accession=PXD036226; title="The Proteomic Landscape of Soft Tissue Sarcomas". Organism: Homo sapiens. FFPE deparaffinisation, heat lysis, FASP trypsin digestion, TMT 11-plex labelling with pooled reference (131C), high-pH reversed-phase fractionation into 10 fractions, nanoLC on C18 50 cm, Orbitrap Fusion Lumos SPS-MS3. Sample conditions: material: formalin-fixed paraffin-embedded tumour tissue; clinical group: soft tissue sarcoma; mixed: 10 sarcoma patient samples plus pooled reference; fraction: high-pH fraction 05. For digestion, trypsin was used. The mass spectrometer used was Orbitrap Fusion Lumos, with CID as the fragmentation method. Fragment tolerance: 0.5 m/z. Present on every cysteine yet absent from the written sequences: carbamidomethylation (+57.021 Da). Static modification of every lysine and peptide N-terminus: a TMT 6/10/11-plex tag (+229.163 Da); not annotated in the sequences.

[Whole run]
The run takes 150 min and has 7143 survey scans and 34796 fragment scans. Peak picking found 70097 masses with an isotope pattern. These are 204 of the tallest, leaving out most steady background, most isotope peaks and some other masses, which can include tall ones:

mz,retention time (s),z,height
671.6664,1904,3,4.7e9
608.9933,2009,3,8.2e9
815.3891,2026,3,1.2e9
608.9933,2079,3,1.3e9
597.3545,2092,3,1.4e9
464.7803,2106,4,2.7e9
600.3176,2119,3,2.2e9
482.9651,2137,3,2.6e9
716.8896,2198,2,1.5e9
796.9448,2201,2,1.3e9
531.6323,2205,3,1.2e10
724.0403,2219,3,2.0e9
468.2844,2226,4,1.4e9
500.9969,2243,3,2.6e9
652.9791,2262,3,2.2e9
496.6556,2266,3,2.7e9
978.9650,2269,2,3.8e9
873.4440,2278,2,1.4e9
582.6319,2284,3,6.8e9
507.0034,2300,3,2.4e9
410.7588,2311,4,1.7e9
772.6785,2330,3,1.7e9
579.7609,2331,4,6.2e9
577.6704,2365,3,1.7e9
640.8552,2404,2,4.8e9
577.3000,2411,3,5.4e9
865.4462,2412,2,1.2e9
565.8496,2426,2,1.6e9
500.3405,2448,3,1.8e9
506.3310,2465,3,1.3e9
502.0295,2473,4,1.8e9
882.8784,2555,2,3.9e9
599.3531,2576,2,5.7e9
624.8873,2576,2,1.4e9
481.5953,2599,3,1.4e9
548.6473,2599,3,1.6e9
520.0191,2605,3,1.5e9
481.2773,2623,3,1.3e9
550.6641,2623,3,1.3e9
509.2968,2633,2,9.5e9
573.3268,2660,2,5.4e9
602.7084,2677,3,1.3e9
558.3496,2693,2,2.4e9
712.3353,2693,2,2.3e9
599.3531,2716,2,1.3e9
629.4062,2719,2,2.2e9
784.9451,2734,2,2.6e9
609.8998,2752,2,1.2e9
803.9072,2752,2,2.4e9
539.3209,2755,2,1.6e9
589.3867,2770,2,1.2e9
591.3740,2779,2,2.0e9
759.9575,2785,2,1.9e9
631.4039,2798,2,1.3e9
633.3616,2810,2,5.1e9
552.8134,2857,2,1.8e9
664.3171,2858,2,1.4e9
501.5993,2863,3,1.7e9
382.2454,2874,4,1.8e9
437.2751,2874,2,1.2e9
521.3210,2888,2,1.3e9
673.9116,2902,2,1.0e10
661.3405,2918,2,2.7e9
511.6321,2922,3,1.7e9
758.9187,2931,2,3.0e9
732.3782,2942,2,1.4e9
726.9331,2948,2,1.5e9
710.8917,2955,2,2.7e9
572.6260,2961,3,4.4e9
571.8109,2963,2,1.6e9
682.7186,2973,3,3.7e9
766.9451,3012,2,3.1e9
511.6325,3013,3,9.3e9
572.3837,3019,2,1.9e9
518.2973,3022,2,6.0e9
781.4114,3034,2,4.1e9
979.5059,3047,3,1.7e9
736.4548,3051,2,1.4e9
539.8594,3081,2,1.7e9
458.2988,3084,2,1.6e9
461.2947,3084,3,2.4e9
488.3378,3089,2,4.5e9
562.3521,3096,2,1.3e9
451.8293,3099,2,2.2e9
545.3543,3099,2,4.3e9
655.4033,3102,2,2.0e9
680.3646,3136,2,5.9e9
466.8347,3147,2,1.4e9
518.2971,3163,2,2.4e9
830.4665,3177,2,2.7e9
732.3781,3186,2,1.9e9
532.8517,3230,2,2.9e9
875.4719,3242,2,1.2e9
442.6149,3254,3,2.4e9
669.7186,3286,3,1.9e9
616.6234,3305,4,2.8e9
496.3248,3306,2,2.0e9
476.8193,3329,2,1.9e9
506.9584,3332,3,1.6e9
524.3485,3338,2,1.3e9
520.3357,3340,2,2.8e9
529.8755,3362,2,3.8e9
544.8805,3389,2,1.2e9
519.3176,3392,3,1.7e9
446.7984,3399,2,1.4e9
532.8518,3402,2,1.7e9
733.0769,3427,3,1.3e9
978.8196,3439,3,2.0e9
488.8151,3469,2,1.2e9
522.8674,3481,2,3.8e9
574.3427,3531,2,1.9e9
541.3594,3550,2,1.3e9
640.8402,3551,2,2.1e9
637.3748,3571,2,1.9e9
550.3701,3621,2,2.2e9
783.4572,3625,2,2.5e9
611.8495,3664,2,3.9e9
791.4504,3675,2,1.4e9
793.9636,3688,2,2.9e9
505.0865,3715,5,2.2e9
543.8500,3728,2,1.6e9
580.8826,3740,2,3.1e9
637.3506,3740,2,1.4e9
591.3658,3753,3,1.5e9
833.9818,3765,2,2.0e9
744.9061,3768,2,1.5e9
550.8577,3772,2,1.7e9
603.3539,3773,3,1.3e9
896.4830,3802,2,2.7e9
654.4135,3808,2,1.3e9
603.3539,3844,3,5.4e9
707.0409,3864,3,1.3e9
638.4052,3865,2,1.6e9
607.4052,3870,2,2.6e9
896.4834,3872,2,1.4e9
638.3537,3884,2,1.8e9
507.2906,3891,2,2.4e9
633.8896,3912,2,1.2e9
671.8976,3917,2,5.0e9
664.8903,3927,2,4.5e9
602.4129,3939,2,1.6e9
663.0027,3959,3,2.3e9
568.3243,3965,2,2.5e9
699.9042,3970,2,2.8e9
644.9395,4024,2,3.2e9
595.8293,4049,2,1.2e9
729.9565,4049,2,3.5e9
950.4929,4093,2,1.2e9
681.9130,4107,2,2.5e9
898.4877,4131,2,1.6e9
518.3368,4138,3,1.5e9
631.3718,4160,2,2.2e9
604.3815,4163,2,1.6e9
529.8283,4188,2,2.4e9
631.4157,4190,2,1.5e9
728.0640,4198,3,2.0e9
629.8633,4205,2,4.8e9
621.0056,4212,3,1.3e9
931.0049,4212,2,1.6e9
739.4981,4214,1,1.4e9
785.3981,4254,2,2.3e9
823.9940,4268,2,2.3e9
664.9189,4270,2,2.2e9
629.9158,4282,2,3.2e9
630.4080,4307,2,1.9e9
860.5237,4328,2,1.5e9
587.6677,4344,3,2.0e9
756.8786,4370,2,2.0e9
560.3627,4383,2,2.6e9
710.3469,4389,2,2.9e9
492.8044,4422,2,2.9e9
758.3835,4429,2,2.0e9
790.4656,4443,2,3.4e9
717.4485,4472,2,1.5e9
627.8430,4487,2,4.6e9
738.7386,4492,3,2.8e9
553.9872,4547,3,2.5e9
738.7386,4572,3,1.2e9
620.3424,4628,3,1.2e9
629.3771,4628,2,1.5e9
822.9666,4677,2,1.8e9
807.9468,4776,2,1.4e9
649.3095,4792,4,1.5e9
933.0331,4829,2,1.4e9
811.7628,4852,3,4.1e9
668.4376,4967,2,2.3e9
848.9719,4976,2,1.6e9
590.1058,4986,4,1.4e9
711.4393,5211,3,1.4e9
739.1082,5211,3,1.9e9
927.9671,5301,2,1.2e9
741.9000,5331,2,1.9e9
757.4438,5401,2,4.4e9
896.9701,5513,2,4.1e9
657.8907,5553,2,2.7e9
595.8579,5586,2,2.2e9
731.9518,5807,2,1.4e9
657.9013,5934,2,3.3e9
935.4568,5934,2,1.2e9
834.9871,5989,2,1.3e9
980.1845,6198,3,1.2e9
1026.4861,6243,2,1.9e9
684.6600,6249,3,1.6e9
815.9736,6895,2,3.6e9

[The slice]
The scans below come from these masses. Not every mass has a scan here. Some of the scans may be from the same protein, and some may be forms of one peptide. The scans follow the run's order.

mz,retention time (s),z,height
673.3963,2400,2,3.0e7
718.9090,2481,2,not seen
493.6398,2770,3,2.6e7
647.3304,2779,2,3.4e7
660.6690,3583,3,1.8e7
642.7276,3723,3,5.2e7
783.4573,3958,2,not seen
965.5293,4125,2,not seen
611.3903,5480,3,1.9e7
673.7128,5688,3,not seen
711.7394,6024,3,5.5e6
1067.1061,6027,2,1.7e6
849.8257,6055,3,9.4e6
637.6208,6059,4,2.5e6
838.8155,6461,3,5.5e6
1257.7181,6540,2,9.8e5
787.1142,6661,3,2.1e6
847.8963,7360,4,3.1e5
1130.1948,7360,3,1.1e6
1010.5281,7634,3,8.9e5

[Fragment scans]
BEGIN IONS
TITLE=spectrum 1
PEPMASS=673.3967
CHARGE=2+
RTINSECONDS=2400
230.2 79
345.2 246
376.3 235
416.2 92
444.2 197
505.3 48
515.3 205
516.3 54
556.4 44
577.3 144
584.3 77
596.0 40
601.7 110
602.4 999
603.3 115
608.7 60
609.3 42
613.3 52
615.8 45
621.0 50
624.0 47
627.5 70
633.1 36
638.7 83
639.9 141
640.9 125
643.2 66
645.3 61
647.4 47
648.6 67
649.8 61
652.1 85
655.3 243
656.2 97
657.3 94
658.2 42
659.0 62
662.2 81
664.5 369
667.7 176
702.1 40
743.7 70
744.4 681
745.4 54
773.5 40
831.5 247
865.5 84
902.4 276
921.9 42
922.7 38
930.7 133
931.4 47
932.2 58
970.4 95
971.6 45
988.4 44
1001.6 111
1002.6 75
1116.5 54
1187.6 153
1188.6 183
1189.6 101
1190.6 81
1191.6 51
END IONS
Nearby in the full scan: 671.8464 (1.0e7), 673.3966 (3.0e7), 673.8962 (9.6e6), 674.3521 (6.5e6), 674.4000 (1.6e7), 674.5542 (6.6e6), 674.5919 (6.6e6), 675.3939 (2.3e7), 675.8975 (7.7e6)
Peptide: DVASAAPEK
Match confidence: 0.99
Marked peaks: 376.3 (y1 +K) | 505.3 (y2 +E) | 602.4 (y3 +P) | 744.4 (y5 +AA) | 831.5 (y6 +S) | 902.4 (y7 +A) | 1001.6 (y8 +V) | 345.2 (b1 +D) | 444.2 (b2 +V) | 515.3 (b3 +A) | 970.4 (b8) | 416.2 (a2) | 645.3 (a5) | 655.3 (b5-H2O or y4-H2O) | 664.5 (precursor-H2O 2+) | 516.3 (b3 M+1) | 603.3 (y3 M+1) | 745.4 (y5 M+1) | 971.6 (b8 M+1) | 1002.6 (y8 M+1)

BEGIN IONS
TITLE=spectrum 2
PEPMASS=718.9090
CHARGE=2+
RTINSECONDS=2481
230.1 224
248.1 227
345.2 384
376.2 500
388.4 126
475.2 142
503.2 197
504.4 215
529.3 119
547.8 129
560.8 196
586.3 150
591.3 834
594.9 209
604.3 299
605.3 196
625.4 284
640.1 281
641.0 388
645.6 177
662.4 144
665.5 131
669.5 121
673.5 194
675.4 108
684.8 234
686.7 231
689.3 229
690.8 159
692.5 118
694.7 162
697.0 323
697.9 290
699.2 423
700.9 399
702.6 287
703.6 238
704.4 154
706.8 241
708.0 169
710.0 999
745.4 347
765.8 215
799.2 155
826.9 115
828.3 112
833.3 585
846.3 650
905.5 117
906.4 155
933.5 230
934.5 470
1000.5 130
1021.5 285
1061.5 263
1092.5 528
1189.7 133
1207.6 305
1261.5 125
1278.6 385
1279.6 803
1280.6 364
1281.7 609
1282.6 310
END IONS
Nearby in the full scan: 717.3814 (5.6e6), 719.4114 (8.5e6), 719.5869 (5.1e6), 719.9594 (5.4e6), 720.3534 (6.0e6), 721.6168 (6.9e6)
Peptide: DASTLQ[Deamidated]SQK
Match confidence: 0.98
Marked peaks: 376.2 (y1 +K) | 504.4 (y2 +Q) | 591.3 (y3 +S) | 833.3 (y5 +LQ[Deamidated]) | 934.5 (y6 +T) | 1021.5 (y7 +S) | 1092.5 (y8 +A) | 345.2 (b1 +D) | 503.2 (b3 +AS) | 604.3 (b4 +T) | 846.3 (b6 +LQ[Deamidated]) | 933.5 (b7 +S) | 1061.5 (b8 +Q) | 828.3 (b6-H2O) | 475.2 (a3) | 689.3 (a5) | 710.0 (precursor-H2O 2+)

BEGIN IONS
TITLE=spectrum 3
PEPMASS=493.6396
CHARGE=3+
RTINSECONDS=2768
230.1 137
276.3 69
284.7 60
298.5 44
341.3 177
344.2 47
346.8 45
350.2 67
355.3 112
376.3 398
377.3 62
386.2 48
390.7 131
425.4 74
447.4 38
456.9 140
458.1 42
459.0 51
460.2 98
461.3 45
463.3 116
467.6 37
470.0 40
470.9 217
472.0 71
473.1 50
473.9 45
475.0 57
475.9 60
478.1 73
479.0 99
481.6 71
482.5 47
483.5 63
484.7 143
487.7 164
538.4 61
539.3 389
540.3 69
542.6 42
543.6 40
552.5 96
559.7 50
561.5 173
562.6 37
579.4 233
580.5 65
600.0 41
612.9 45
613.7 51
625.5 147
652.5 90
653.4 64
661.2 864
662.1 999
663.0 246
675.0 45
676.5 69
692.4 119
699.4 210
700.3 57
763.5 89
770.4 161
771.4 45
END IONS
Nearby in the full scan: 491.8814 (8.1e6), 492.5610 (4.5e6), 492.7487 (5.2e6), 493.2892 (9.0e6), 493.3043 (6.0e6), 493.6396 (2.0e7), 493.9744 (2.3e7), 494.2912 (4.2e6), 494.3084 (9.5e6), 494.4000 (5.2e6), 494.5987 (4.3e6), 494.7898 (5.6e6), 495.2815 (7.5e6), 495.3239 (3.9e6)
Peptide: RPILACYK
Match confidence: 0.99
Marked peaks: 376.3 (y1 +K) | 539.3 (y2 +Y) | 699.4 (y3 +C) | 770.4 (y4 +A) | 386.2 (b1 +R) | 355.3 (b4 2+ +PIL) | 390.7 (b5 2+ +A) | 470.9 (b6 2+ +C) | 552.5 (b7 2+ +Y) | 579.4 (b3-NH3) | 487.7 (precursor-H2O 3+) | 377.3 (y1 M+1) | 540.3 (y2 M+1) | 580.5 (b3-NH3 M+1) | 700.3 (y3 M+1) | 771.4 (y4 M+1)

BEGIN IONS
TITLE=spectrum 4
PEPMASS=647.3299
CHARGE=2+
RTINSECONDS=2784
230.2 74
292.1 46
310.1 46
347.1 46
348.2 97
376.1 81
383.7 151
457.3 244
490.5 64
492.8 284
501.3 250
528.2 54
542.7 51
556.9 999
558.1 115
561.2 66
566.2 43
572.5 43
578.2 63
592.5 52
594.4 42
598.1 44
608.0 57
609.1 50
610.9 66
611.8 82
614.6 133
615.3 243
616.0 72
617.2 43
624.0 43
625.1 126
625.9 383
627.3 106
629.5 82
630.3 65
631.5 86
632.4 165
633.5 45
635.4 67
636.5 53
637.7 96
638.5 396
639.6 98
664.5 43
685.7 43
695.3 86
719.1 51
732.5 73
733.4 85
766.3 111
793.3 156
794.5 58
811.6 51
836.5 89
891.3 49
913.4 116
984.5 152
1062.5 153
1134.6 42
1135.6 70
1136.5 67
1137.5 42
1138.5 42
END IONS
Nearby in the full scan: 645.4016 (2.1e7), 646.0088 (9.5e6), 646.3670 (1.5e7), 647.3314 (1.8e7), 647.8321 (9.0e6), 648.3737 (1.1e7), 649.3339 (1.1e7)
Peptide: M[Oxidation]NSTGGQTPR
Match confidence: 0.90
Marked peaks: 501.3 (y4) | 558.1 (y5 +G) | 615.3 (y6 +G) | 578.2 (b3 +M[Oxidation]NS) | 793.3 (b6 +TGG) | 561.2 (b3-NH3) | 638.5 (precursor-H2O 2+) | 794.5 (b6 M+1)

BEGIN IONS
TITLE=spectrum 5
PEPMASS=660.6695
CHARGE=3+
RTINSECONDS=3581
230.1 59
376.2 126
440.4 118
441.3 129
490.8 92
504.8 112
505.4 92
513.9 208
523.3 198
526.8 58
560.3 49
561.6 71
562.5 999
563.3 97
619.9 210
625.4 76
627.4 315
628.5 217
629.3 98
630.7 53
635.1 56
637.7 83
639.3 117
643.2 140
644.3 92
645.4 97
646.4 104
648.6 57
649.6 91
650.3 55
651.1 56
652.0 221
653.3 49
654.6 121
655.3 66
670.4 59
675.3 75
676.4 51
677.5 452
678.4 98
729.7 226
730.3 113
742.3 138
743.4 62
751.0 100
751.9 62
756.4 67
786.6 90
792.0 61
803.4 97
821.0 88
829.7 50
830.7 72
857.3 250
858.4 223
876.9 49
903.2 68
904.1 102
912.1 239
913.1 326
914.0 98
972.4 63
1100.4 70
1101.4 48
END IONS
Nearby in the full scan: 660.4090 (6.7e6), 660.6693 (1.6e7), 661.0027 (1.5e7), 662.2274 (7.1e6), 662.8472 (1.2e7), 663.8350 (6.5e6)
Peptide: YKEEN[Deamidated]DDFASFR
Match confidence: 0.98
Marked peaks: 627.4 (y5) | 742.3 (y6 +D) | 857.3 (y7 +D) | 972.4 (y8 +N[Deamidated]) | 440.4 (b3 2+ +YKE) | 504.8 (b4 2+ +E) | 562.5 (b5 2+ +N[Deamidated]) | 619.9 (b6 2+ +D) | 677.5 (b7 2+ +D) | 751.0 (b8 2+ +F) | 786.6 (b9 2+ +A) | 821.0 (b10-H2O 2+) | 743.4 (y6 M+1)

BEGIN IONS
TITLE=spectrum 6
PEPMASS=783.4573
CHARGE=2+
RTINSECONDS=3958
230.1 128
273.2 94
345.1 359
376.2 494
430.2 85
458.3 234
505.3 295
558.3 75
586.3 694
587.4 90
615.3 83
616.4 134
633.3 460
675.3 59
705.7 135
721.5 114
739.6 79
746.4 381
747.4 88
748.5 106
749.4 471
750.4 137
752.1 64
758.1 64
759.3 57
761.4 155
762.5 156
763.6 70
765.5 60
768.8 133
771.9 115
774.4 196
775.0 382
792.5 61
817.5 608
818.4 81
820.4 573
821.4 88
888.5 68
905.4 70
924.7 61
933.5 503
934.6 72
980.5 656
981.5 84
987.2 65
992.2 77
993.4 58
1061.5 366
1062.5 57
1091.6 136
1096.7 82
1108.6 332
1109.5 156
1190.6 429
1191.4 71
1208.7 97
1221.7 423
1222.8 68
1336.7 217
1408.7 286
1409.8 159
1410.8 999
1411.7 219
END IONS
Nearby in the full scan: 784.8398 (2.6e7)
Peptide: DLQYALQEK
Match confidence: 0.99
Marked peaks: 376.2 (y1 +K) | 505.3 (y2 +E) | 633.3 (y3 +Q) | 746.4 (y4 +L) | 817.5 (y5 +A) | 980.5 (y6 +Y) | 1108.6 (y7 +Q) | 1221.7 (y8 +L) | 345.1 (b1 +D) | 458.3 (b2 +L) | 586.3 (b3 +Q) | 749.4 (b4 +Y) | 820.4 (b5 +A) | 933.5 (b6 +L) | 1061.5 (b7 +Q) | 1190.6 (b8 +E) | 615.3 (y3-H2O) | 1091.6 (y7-NH3) | 430.2 (a2) | 558.3 (a3) | 792.5 (a5) | 905.4 (a6) | 774.4 (precursor-H2O 2+) | 587.4 (b3 M+1) | 747.4 (y4 M+1) | 750.4 (b4 M+1) | 818.4 (y5 M+1) | 821.4 (b5 M+1) | 934.6 (b6 M+1) | 981.5 (y6 M+1) | 1062.5 (b7 M+1) | 1109.5 (y7 M+1) | 1191.4 (b8 M+1) | 1222.8 (y8 M+1)

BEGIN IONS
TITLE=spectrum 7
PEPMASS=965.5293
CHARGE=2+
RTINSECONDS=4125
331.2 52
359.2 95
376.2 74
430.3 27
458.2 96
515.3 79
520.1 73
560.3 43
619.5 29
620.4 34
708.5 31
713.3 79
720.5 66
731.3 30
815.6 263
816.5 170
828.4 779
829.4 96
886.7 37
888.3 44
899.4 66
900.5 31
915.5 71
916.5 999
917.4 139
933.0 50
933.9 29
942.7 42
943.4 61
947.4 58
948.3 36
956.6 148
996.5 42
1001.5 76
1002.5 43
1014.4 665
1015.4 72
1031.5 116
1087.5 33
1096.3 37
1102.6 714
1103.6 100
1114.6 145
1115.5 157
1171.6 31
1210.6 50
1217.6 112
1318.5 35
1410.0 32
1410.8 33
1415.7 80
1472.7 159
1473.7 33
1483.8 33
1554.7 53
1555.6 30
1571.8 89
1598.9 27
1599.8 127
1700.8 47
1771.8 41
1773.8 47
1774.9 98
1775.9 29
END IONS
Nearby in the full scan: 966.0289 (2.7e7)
Peptide: EVGPTN[Deamidated]ADPVCLAK
Match confidence: 0.99
Marked peaks: 376.2 (y1 +K) | 560.3 (y3 +LA) | 720.5 (y4 +C) | 916.5 (y6 +PV) | 1031.5 (y7 +D) | 1102.6 (y8 +A) | 1217.6 (y9 +N[Deamidated]) | 1318.5 (y10 +T) | 1415.7 (y11 +P) | 708.5 (y11 2+) | 1472.7 (y12 +G) | 1571.8 (y13 +V) | 359.2 (b1 +E) | 458.2 (b2 +V) | 515.3 (b3 +G) | 713.3 (b5 +PT) | 828.4 (b6 +N[Deamidated]) | 1014.4 (b8 +AD) | 1210.6 (b10 +PV) | 1483.8 (b12 +CL) | 996.5 (b8-H2O) | 331.2 (a1) | 956.6 (precursor-H2O 2+) | 829.4 (b6 M+1) | 917.4 (y6 M+1) | 1015.4 (b8 M+1) | 1103.6 (y8 M+1) | 1473.7 (y12 M+1)

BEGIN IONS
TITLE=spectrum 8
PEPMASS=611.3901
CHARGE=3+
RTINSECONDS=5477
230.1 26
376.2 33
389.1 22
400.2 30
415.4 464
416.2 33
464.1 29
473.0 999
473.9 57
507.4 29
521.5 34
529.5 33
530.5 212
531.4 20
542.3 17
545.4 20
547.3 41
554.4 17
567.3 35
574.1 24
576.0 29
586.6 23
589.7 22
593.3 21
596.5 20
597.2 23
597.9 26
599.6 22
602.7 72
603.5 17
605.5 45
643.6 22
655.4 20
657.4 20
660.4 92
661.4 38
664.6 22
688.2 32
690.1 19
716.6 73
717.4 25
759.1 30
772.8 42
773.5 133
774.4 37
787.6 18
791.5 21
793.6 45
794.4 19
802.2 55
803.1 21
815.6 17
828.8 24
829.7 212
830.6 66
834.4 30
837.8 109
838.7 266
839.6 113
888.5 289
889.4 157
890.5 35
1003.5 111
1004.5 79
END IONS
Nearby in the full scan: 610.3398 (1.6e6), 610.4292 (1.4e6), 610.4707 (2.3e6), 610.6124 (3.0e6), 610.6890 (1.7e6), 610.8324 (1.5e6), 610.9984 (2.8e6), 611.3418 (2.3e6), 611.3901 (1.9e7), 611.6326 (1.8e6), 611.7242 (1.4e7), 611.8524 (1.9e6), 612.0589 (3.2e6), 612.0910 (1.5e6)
Peptide: no peptide assigned

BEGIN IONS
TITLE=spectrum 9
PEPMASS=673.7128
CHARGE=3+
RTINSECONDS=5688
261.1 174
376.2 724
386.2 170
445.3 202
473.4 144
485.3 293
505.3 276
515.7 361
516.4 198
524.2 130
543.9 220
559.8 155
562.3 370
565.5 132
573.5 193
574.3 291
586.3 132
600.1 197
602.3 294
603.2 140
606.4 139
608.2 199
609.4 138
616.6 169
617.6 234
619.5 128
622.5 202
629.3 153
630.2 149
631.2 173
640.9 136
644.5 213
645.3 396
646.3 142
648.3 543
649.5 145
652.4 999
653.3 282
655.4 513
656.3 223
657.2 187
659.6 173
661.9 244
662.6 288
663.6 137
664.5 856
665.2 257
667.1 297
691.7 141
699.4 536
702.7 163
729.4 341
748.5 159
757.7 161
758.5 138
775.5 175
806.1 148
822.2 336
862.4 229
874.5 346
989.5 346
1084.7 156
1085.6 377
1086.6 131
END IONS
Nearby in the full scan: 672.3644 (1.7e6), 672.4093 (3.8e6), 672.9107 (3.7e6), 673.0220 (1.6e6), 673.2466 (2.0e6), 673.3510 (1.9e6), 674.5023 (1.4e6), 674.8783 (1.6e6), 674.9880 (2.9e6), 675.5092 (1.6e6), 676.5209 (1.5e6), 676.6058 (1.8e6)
Peptide: GDFLIVDPIEEGEK
Match confidence: 0.99
Marked peaks: 376.2 (y1 +K) | 505.3 (y2 +E) | 562.3 (y3 +G) | 515.7 (y7 2+) | 573.5 (y8 2+ +D) | 775.5 (b5) | 874.5 (b6 +V) | 989.5 (b7 +D) | 543.9 (b8 2+ +P) | 729.4 (b11 2+ +IEE) | 822.2 (b13 2+ +GE)

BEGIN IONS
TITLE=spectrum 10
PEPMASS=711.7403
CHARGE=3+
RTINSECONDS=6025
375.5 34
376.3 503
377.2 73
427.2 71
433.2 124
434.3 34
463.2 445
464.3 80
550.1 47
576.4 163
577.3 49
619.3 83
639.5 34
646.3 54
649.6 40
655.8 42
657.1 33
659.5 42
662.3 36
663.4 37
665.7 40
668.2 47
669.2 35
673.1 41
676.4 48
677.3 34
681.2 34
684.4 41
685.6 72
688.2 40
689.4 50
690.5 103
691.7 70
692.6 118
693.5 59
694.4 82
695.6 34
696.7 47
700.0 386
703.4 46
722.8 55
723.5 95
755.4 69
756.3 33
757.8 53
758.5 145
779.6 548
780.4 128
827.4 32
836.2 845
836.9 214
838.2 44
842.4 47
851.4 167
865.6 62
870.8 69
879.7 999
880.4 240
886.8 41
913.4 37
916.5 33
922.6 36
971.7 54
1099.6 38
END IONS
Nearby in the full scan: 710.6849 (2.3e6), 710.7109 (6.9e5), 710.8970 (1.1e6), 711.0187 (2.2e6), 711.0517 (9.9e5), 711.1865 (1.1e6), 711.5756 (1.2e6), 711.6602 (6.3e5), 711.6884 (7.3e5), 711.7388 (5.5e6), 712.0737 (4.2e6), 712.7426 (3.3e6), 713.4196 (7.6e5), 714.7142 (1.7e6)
Peptide: ESPLVSAWSEELISK
Match confidence: 0.99
Marked peaks: 376.3 (y1 +K) | 463.2 (y2 +S) | 576.4 (y3 +I) | 689.4 (y4 +L) | 646.3 (y9 2+) | 755.4 (b5) | 842.4 (b6 +S) | 913.4 (b7 +A) | 1099.6 (b8 +W) | 779.6 (b12 2+) | 836.2 (b13 2+ +I) | 879.7 (b14 2+ +S) | 377.2 (y1 M+1) | 464.3 (y2 M+1) | 577.3 (y3 M+1) | 756.3 (b5 M+1)

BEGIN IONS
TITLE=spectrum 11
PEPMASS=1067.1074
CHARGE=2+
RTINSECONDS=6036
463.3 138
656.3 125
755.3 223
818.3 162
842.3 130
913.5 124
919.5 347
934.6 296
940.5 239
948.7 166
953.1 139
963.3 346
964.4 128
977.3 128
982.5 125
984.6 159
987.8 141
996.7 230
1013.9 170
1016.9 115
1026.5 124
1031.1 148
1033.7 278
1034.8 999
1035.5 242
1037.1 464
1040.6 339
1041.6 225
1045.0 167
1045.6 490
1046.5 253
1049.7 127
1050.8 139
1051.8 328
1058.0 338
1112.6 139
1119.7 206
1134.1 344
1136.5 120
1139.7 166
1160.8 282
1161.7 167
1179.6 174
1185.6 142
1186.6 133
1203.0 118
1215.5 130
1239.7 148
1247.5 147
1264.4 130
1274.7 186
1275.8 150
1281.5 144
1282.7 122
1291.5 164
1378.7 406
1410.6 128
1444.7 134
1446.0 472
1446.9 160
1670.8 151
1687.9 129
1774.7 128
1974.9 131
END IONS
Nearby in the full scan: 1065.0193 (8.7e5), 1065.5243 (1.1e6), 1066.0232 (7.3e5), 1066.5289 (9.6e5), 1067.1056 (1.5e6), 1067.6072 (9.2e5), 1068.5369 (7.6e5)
Same neutral mass as scan 10, at another charge and at about the same time. Recurring here: scan 10's b5, b6, b7 and y2.
Peptide: ESPLVSAWSEELISK
Match confidence: 0.99
Marked peaks: 463.3 (y2 +SK) | 818.3 (y5 +ELI) | 1034.8 (y7 +SE) | 1291.5 (y9 +AW) | 1378.7 (y10 +S) | 1687.9 (y13 +PLV) | 656.3 (b4) | 755.3 (b5 +V) | 842.3 (b6 +S) | 913.5 (b7 +A) | 1444.7 (b11) | 1670.8 (b13 +LI) | 1274.7 (y9-NH3) | 1058.0 (precursor-H2O 2+) | 1275.8 (y9-NH3 M+1)

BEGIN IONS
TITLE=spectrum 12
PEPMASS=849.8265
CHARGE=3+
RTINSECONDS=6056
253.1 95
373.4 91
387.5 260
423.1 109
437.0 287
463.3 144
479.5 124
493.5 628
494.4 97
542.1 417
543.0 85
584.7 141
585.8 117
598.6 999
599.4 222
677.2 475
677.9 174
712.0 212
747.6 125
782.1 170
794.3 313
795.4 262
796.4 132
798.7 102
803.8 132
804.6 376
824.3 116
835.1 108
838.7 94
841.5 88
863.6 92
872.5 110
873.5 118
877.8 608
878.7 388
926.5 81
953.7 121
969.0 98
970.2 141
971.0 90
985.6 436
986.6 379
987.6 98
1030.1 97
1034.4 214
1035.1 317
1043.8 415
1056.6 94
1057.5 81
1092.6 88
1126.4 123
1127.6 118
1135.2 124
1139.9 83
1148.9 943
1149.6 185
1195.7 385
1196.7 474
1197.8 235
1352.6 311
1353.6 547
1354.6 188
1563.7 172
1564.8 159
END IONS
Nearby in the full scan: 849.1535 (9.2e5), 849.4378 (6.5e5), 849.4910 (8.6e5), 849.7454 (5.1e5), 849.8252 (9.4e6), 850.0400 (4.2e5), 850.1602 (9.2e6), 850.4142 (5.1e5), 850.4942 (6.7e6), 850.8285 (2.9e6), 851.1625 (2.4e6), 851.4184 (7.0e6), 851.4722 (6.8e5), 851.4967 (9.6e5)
Peptide: KGEVLPLPEANFPSFPLPH
Match confidence: 0.99
Marked peaks: 253.1 (y2 +PH) | 463.3 (y4 +PL) | 794.3 (y7 +PSF) | 1126.4 (y10 +ANF) | 1352.6 (y12 +PE) | 677.2 (y12 2+) | 782.1 (y14 2+ +PL) | 838.7 (y15 2+ +L) | 387.5 (b3 2+ +KGE) | 872.5 (b4 +V) | 437.0 (b4 2+) | 985.6 (b5 +L) | 493.5 (b5 2+) | 542.1 (b6 2+ +P) | 1195.7 (b7 +L) | 598.6 (b7 2+) | 803.8 (b11 2+) | 877.8 (b12 2+ +F) | 926.5 (b13 2+ +P) | 1196.7 (b18 2+)

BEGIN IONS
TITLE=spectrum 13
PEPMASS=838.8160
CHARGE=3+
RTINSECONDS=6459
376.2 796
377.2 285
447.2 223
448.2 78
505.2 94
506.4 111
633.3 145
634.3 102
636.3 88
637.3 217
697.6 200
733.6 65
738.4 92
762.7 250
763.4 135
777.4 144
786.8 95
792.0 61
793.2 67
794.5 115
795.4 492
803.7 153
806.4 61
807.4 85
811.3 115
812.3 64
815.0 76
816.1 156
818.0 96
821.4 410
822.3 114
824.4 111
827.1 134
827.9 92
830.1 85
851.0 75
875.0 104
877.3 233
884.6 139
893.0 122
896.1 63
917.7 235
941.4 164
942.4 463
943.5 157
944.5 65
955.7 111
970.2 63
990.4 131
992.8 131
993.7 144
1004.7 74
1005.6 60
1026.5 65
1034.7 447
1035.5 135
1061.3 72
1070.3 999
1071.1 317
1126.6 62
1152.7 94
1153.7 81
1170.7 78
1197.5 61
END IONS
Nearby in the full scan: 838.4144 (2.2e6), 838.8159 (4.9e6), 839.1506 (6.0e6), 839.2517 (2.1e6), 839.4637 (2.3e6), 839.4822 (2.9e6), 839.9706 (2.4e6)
Peptide: ILNN[Deamidated]SGLPITSAIDLEDAAK
Match confidence: 0.45
Alternative assignments: ILN[Deamidated]NSGLPITSAIDLEDAAK (prob. 0.40)
Same sequence; the site is what is uncertain.
Marked peaks under the best match: 376.2 (y1 +K) | 447.2 (y2 +A) | 633.3 (y4 +DA) | 990.4 (y7 +DLE) | 738.4 (y12 2+) | 786.8 (y13 2+ +P) | 942.4 (b7) | 1152.7 (b9 +PI) | 877.3 (b15 2+) | 941.4 (b16 2+ +E) | 1034.7 (b18 2+ +DA) | 1070.3 (b19 2+ +A) | 697.6 (b12-H2O 2+) | 811.3 (b6-H2O or b14-H2O 2+) | 377.2 (y1 M+1) | 448.2 (y2 M+1) | 943.5 (b7 M+1) | 1153.7 (b9 M+1)

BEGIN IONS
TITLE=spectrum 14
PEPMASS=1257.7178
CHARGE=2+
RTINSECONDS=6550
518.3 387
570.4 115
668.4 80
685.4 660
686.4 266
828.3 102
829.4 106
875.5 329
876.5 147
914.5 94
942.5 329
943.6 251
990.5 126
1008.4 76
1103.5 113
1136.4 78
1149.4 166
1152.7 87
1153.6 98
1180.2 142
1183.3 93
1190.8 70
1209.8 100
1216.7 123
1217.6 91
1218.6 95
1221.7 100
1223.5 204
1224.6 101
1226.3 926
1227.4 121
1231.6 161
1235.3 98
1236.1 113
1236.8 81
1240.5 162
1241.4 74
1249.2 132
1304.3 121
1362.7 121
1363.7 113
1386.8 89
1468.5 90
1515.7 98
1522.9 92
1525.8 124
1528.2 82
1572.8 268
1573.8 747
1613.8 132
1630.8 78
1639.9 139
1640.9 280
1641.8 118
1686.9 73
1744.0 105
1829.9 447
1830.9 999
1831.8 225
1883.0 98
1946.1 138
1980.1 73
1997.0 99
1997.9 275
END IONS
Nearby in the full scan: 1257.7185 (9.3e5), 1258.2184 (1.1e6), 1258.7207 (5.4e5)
Peptide: ILNN[Deamidated]SGLPITSAIDLEDAAK
Match confidence: 0.85
Marked peaks: 518.3 (y3 +AAK) | 875.5 (y6 +LED) | 990.5 (y7 +D) | 1103.5 (y8 +I) | 1362.7 (y11 +TSA) | 1572.8 (y13 +PI) | 1829.9 (y16 +SGL) | 570.4 (b3 +ILN) | 685.4 (b4 +N[Deamidated]) | 829.4 (b6 +SG) | 942.5 (b7 +L) | 1152.7 (b9 +PI) | 1639.9 (b14) | 1997.0 (b17 +LED) | 668.4 (b4-NH3) | 1980.1 (b17-NH3) | 914.5 (a7) | 686.4 (b4 M+1) | 876.5 (y6 M+1) | 943.6 (b7 M+1) | 1363.7 (y11 M+1)

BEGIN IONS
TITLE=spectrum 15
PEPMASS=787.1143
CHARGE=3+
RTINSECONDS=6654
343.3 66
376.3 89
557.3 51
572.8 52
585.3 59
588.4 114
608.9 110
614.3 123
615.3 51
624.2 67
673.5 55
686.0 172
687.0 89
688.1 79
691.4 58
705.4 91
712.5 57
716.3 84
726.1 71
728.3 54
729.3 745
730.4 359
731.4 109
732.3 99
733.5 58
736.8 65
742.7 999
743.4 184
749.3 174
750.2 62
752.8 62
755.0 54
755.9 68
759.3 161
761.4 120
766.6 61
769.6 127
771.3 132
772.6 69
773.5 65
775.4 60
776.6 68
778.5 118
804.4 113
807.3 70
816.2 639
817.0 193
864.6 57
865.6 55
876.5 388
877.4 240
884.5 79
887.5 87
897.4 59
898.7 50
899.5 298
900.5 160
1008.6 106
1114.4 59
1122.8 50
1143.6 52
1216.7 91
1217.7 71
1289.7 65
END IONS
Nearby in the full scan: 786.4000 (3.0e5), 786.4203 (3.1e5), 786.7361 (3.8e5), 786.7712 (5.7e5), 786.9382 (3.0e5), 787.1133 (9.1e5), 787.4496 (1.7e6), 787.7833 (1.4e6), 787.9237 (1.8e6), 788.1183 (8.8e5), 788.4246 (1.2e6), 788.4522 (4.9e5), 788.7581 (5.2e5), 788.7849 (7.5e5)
Peptide: IPPPPPAPYGPGIFPPPPPQP
Match confidence: 0.90
Marked peaks: 729.3 (y7) | 876.5 (y8 +F) | 1143.6 (y11 +PGI) | 343.3 (b1 +I) | 899.5 (b7) | 1216.7 (b10 +PYG) | 608.9 (b10 2+) | 686.0 (b12 2+ +PG) | 742.7 (b13 2+ +I) | 816.2 (b14 2+ +F) | 864.6 (b15 2+ +P) | 1122.8 (b20 2+) | 614.3 (y6-H2O) | 730.4 (y7 M+1) | 877.4 (y8 M+1) | 900.5 (b7 M+1) | 1217.7 (b10 M+1)

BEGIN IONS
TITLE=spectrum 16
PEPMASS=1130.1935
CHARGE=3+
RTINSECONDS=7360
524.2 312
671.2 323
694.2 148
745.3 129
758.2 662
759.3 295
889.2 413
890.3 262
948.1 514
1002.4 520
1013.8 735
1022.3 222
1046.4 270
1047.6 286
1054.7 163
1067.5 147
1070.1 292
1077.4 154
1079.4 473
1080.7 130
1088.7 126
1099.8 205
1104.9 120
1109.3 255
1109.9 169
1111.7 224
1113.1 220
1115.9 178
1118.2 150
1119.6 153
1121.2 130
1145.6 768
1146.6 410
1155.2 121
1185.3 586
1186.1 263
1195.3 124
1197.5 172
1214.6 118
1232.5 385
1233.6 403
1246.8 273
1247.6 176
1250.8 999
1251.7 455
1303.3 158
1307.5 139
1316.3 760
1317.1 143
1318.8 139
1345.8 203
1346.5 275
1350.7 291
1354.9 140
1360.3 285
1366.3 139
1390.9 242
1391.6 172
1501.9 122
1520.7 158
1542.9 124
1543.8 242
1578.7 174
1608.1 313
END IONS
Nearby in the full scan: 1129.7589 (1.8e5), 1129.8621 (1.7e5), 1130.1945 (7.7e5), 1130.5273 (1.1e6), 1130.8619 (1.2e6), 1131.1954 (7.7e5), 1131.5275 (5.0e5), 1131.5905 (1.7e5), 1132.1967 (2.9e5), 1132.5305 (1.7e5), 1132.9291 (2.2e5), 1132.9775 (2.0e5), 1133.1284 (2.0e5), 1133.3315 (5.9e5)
Peptide: EEDAASTLVTGSEYETMLTEIMSM[Oxidation]GYER
Match confidence: 0.90
Marked peaks: 524.2 (y4) | 671.2 (y5 +M[Oxidation]) | 758.2 (y6 +S) | 889.2 (y7 +M) | 1002.4 (y8 +I) | 1232.5 (y10 +TE) | 745.3 (b5) | 1046.4 (b8 +STL) | 1145.6 (b9 +V) | 1022.3 (b17 2+) | 1079.4 (b18 2+ +L) | 1250.8 (b21 2+ +TEI) | 1316.3 (b22 2+ +M) | 1608.1 (b27 2+) | 948.1 (b16-H2O 2+) | 1070.1 (b18-H2O 2+) | 1350.7 (b23-H2O 2+) | 759.3 (y6 M+1) | 890.3 (y7 M+1) | 1146.6 (b9 M+1)

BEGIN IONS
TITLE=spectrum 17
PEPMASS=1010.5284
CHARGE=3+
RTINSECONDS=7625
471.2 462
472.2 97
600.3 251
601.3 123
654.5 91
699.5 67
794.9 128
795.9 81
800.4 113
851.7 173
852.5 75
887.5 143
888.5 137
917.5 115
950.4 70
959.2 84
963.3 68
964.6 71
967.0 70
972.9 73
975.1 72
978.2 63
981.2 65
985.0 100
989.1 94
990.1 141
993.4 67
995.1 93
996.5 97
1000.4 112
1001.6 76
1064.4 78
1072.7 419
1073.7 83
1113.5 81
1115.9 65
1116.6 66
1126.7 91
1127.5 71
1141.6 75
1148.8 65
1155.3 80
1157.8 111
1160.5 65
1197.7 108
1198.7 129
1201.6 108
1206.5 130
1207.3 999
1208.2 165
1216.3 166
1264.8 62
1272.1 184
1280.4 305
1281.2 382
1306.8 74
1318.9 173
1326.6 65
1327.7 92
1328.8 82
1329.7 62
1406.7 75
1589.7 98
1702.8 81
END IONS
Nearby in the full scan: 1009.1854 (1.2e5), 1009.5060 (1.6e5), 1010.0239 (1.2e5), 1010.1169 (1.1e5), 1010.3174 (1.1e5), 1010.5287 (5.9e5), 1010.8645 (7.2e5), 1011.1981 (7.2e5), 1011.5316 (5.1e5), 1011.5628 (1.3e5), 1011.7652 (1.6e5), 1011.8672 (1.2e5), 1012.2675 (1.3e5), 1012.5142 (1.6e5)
Peptide: VFQSSAN[Deamidated]YAENFIQSIISTVEPAQR
Match confidence: 0.55
Alternative assignments: VFQSSANYAEN[Deamidated]FIQSIISTVEPAQR (prob. 0.20); VFQ[Deamidated]SSANYAENFIQSIISTVEPAQR (prob. 0.10)
Same sequence; the site is what is uncertain.
Marked peaks under the best match: 471.2 (y4) | 600.3 (y5 +E) | 699.5 (y6 +V) | 800.4 (y7 +T) | 887.5 (y8 +S) | 1000.4 (y9 +I) | 1113.5 (y10 +I) | 1702.8 (y15) | 1126.7 (y20 2+) | 964.6 (b7) | 1127.5 (b8 +Y) | 1198.7 (b9 +A) | 1327.7 (b10 +E) | 959.2 (b15 2+) | 1280.4 (b21 2+) | 1206.5 (b20-H2O 2+) | 794.9 (y14 2+ or b12 2+) | 851.7 (b13 2+ or y15 2+) | 472.2 (y4 M+1) | 601.3 (y5 M+1) | 1001.6 (y9 M+1)

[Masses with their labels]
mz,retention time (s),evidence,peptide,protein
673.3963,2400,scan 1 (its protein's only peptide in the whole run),DVASAAPEK,POLDIP2 (rests on one peptide)
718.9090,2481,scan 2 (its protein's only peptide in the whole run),DASTLQ[Deamidated]SQK,HMGN4 (rests on one peptide)
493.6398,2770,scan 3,RPILACYK,PML
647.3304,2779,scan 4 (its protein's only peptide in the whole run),M[Oxidation]NSTGGQTPR,IWS1 (rests on one peptide)
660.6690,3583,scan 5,YKEEN[Deamidated]DDFASFR,HRG
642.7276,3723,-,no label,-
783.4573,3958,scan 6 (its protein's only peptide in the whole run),DLQYALQEK,PRKG1 (rests on one peptide)
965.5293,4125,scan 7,EVGPTN[Deamidated]ADPVCLAK,CP
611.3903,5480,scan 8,no label,-
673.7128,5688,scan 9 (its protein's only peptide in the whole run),GDFLIVDPIEEGEK,EIF1AD (rests on one peptide)
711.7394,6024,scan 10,ESPLVSAWSEELISK,H6PD
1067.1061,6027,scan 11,ESPLVSAWSEELISK,H6PD
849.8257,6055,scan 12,KGEVLPLPEANFPSFPLPH,HRG
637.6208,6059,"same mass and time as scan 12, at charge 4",KGEVLPLPEANFPSFPLPH,HRG
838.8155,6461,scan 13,ILNN[Deamidated]SGLPITSAIDLEDAAK (site uncertain),SUCLG2
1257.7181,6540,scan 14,ILNN[Deamidated]SGLPITSAIDLEDAAK,SUCLG2
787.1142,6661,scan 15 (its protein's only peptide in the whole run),IPPPPPAPYGPGIFPPPPPQP,SMR3B (rests on one peptide)
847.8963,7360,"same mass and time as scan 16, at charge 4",EEDAASTLVTGSEYETMLTEIMSM[Oxidation]GYER,RAD23A
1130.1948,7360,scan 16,EEDAASTLVTGSEYETMLTEIMSM[Oxidation]GYER,RAD23A
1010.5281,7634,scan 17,VFQSSAN[Deamidated]YAENFIQSIISTVEPAQR (site uncertain),PGM1

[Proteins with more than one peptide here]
- Scans 5 and 12: 2 peptides of Histidine-rich glycoprotein (HRG, P04196). These scans cover residues 165-176 and 466-484 of its 525 residues.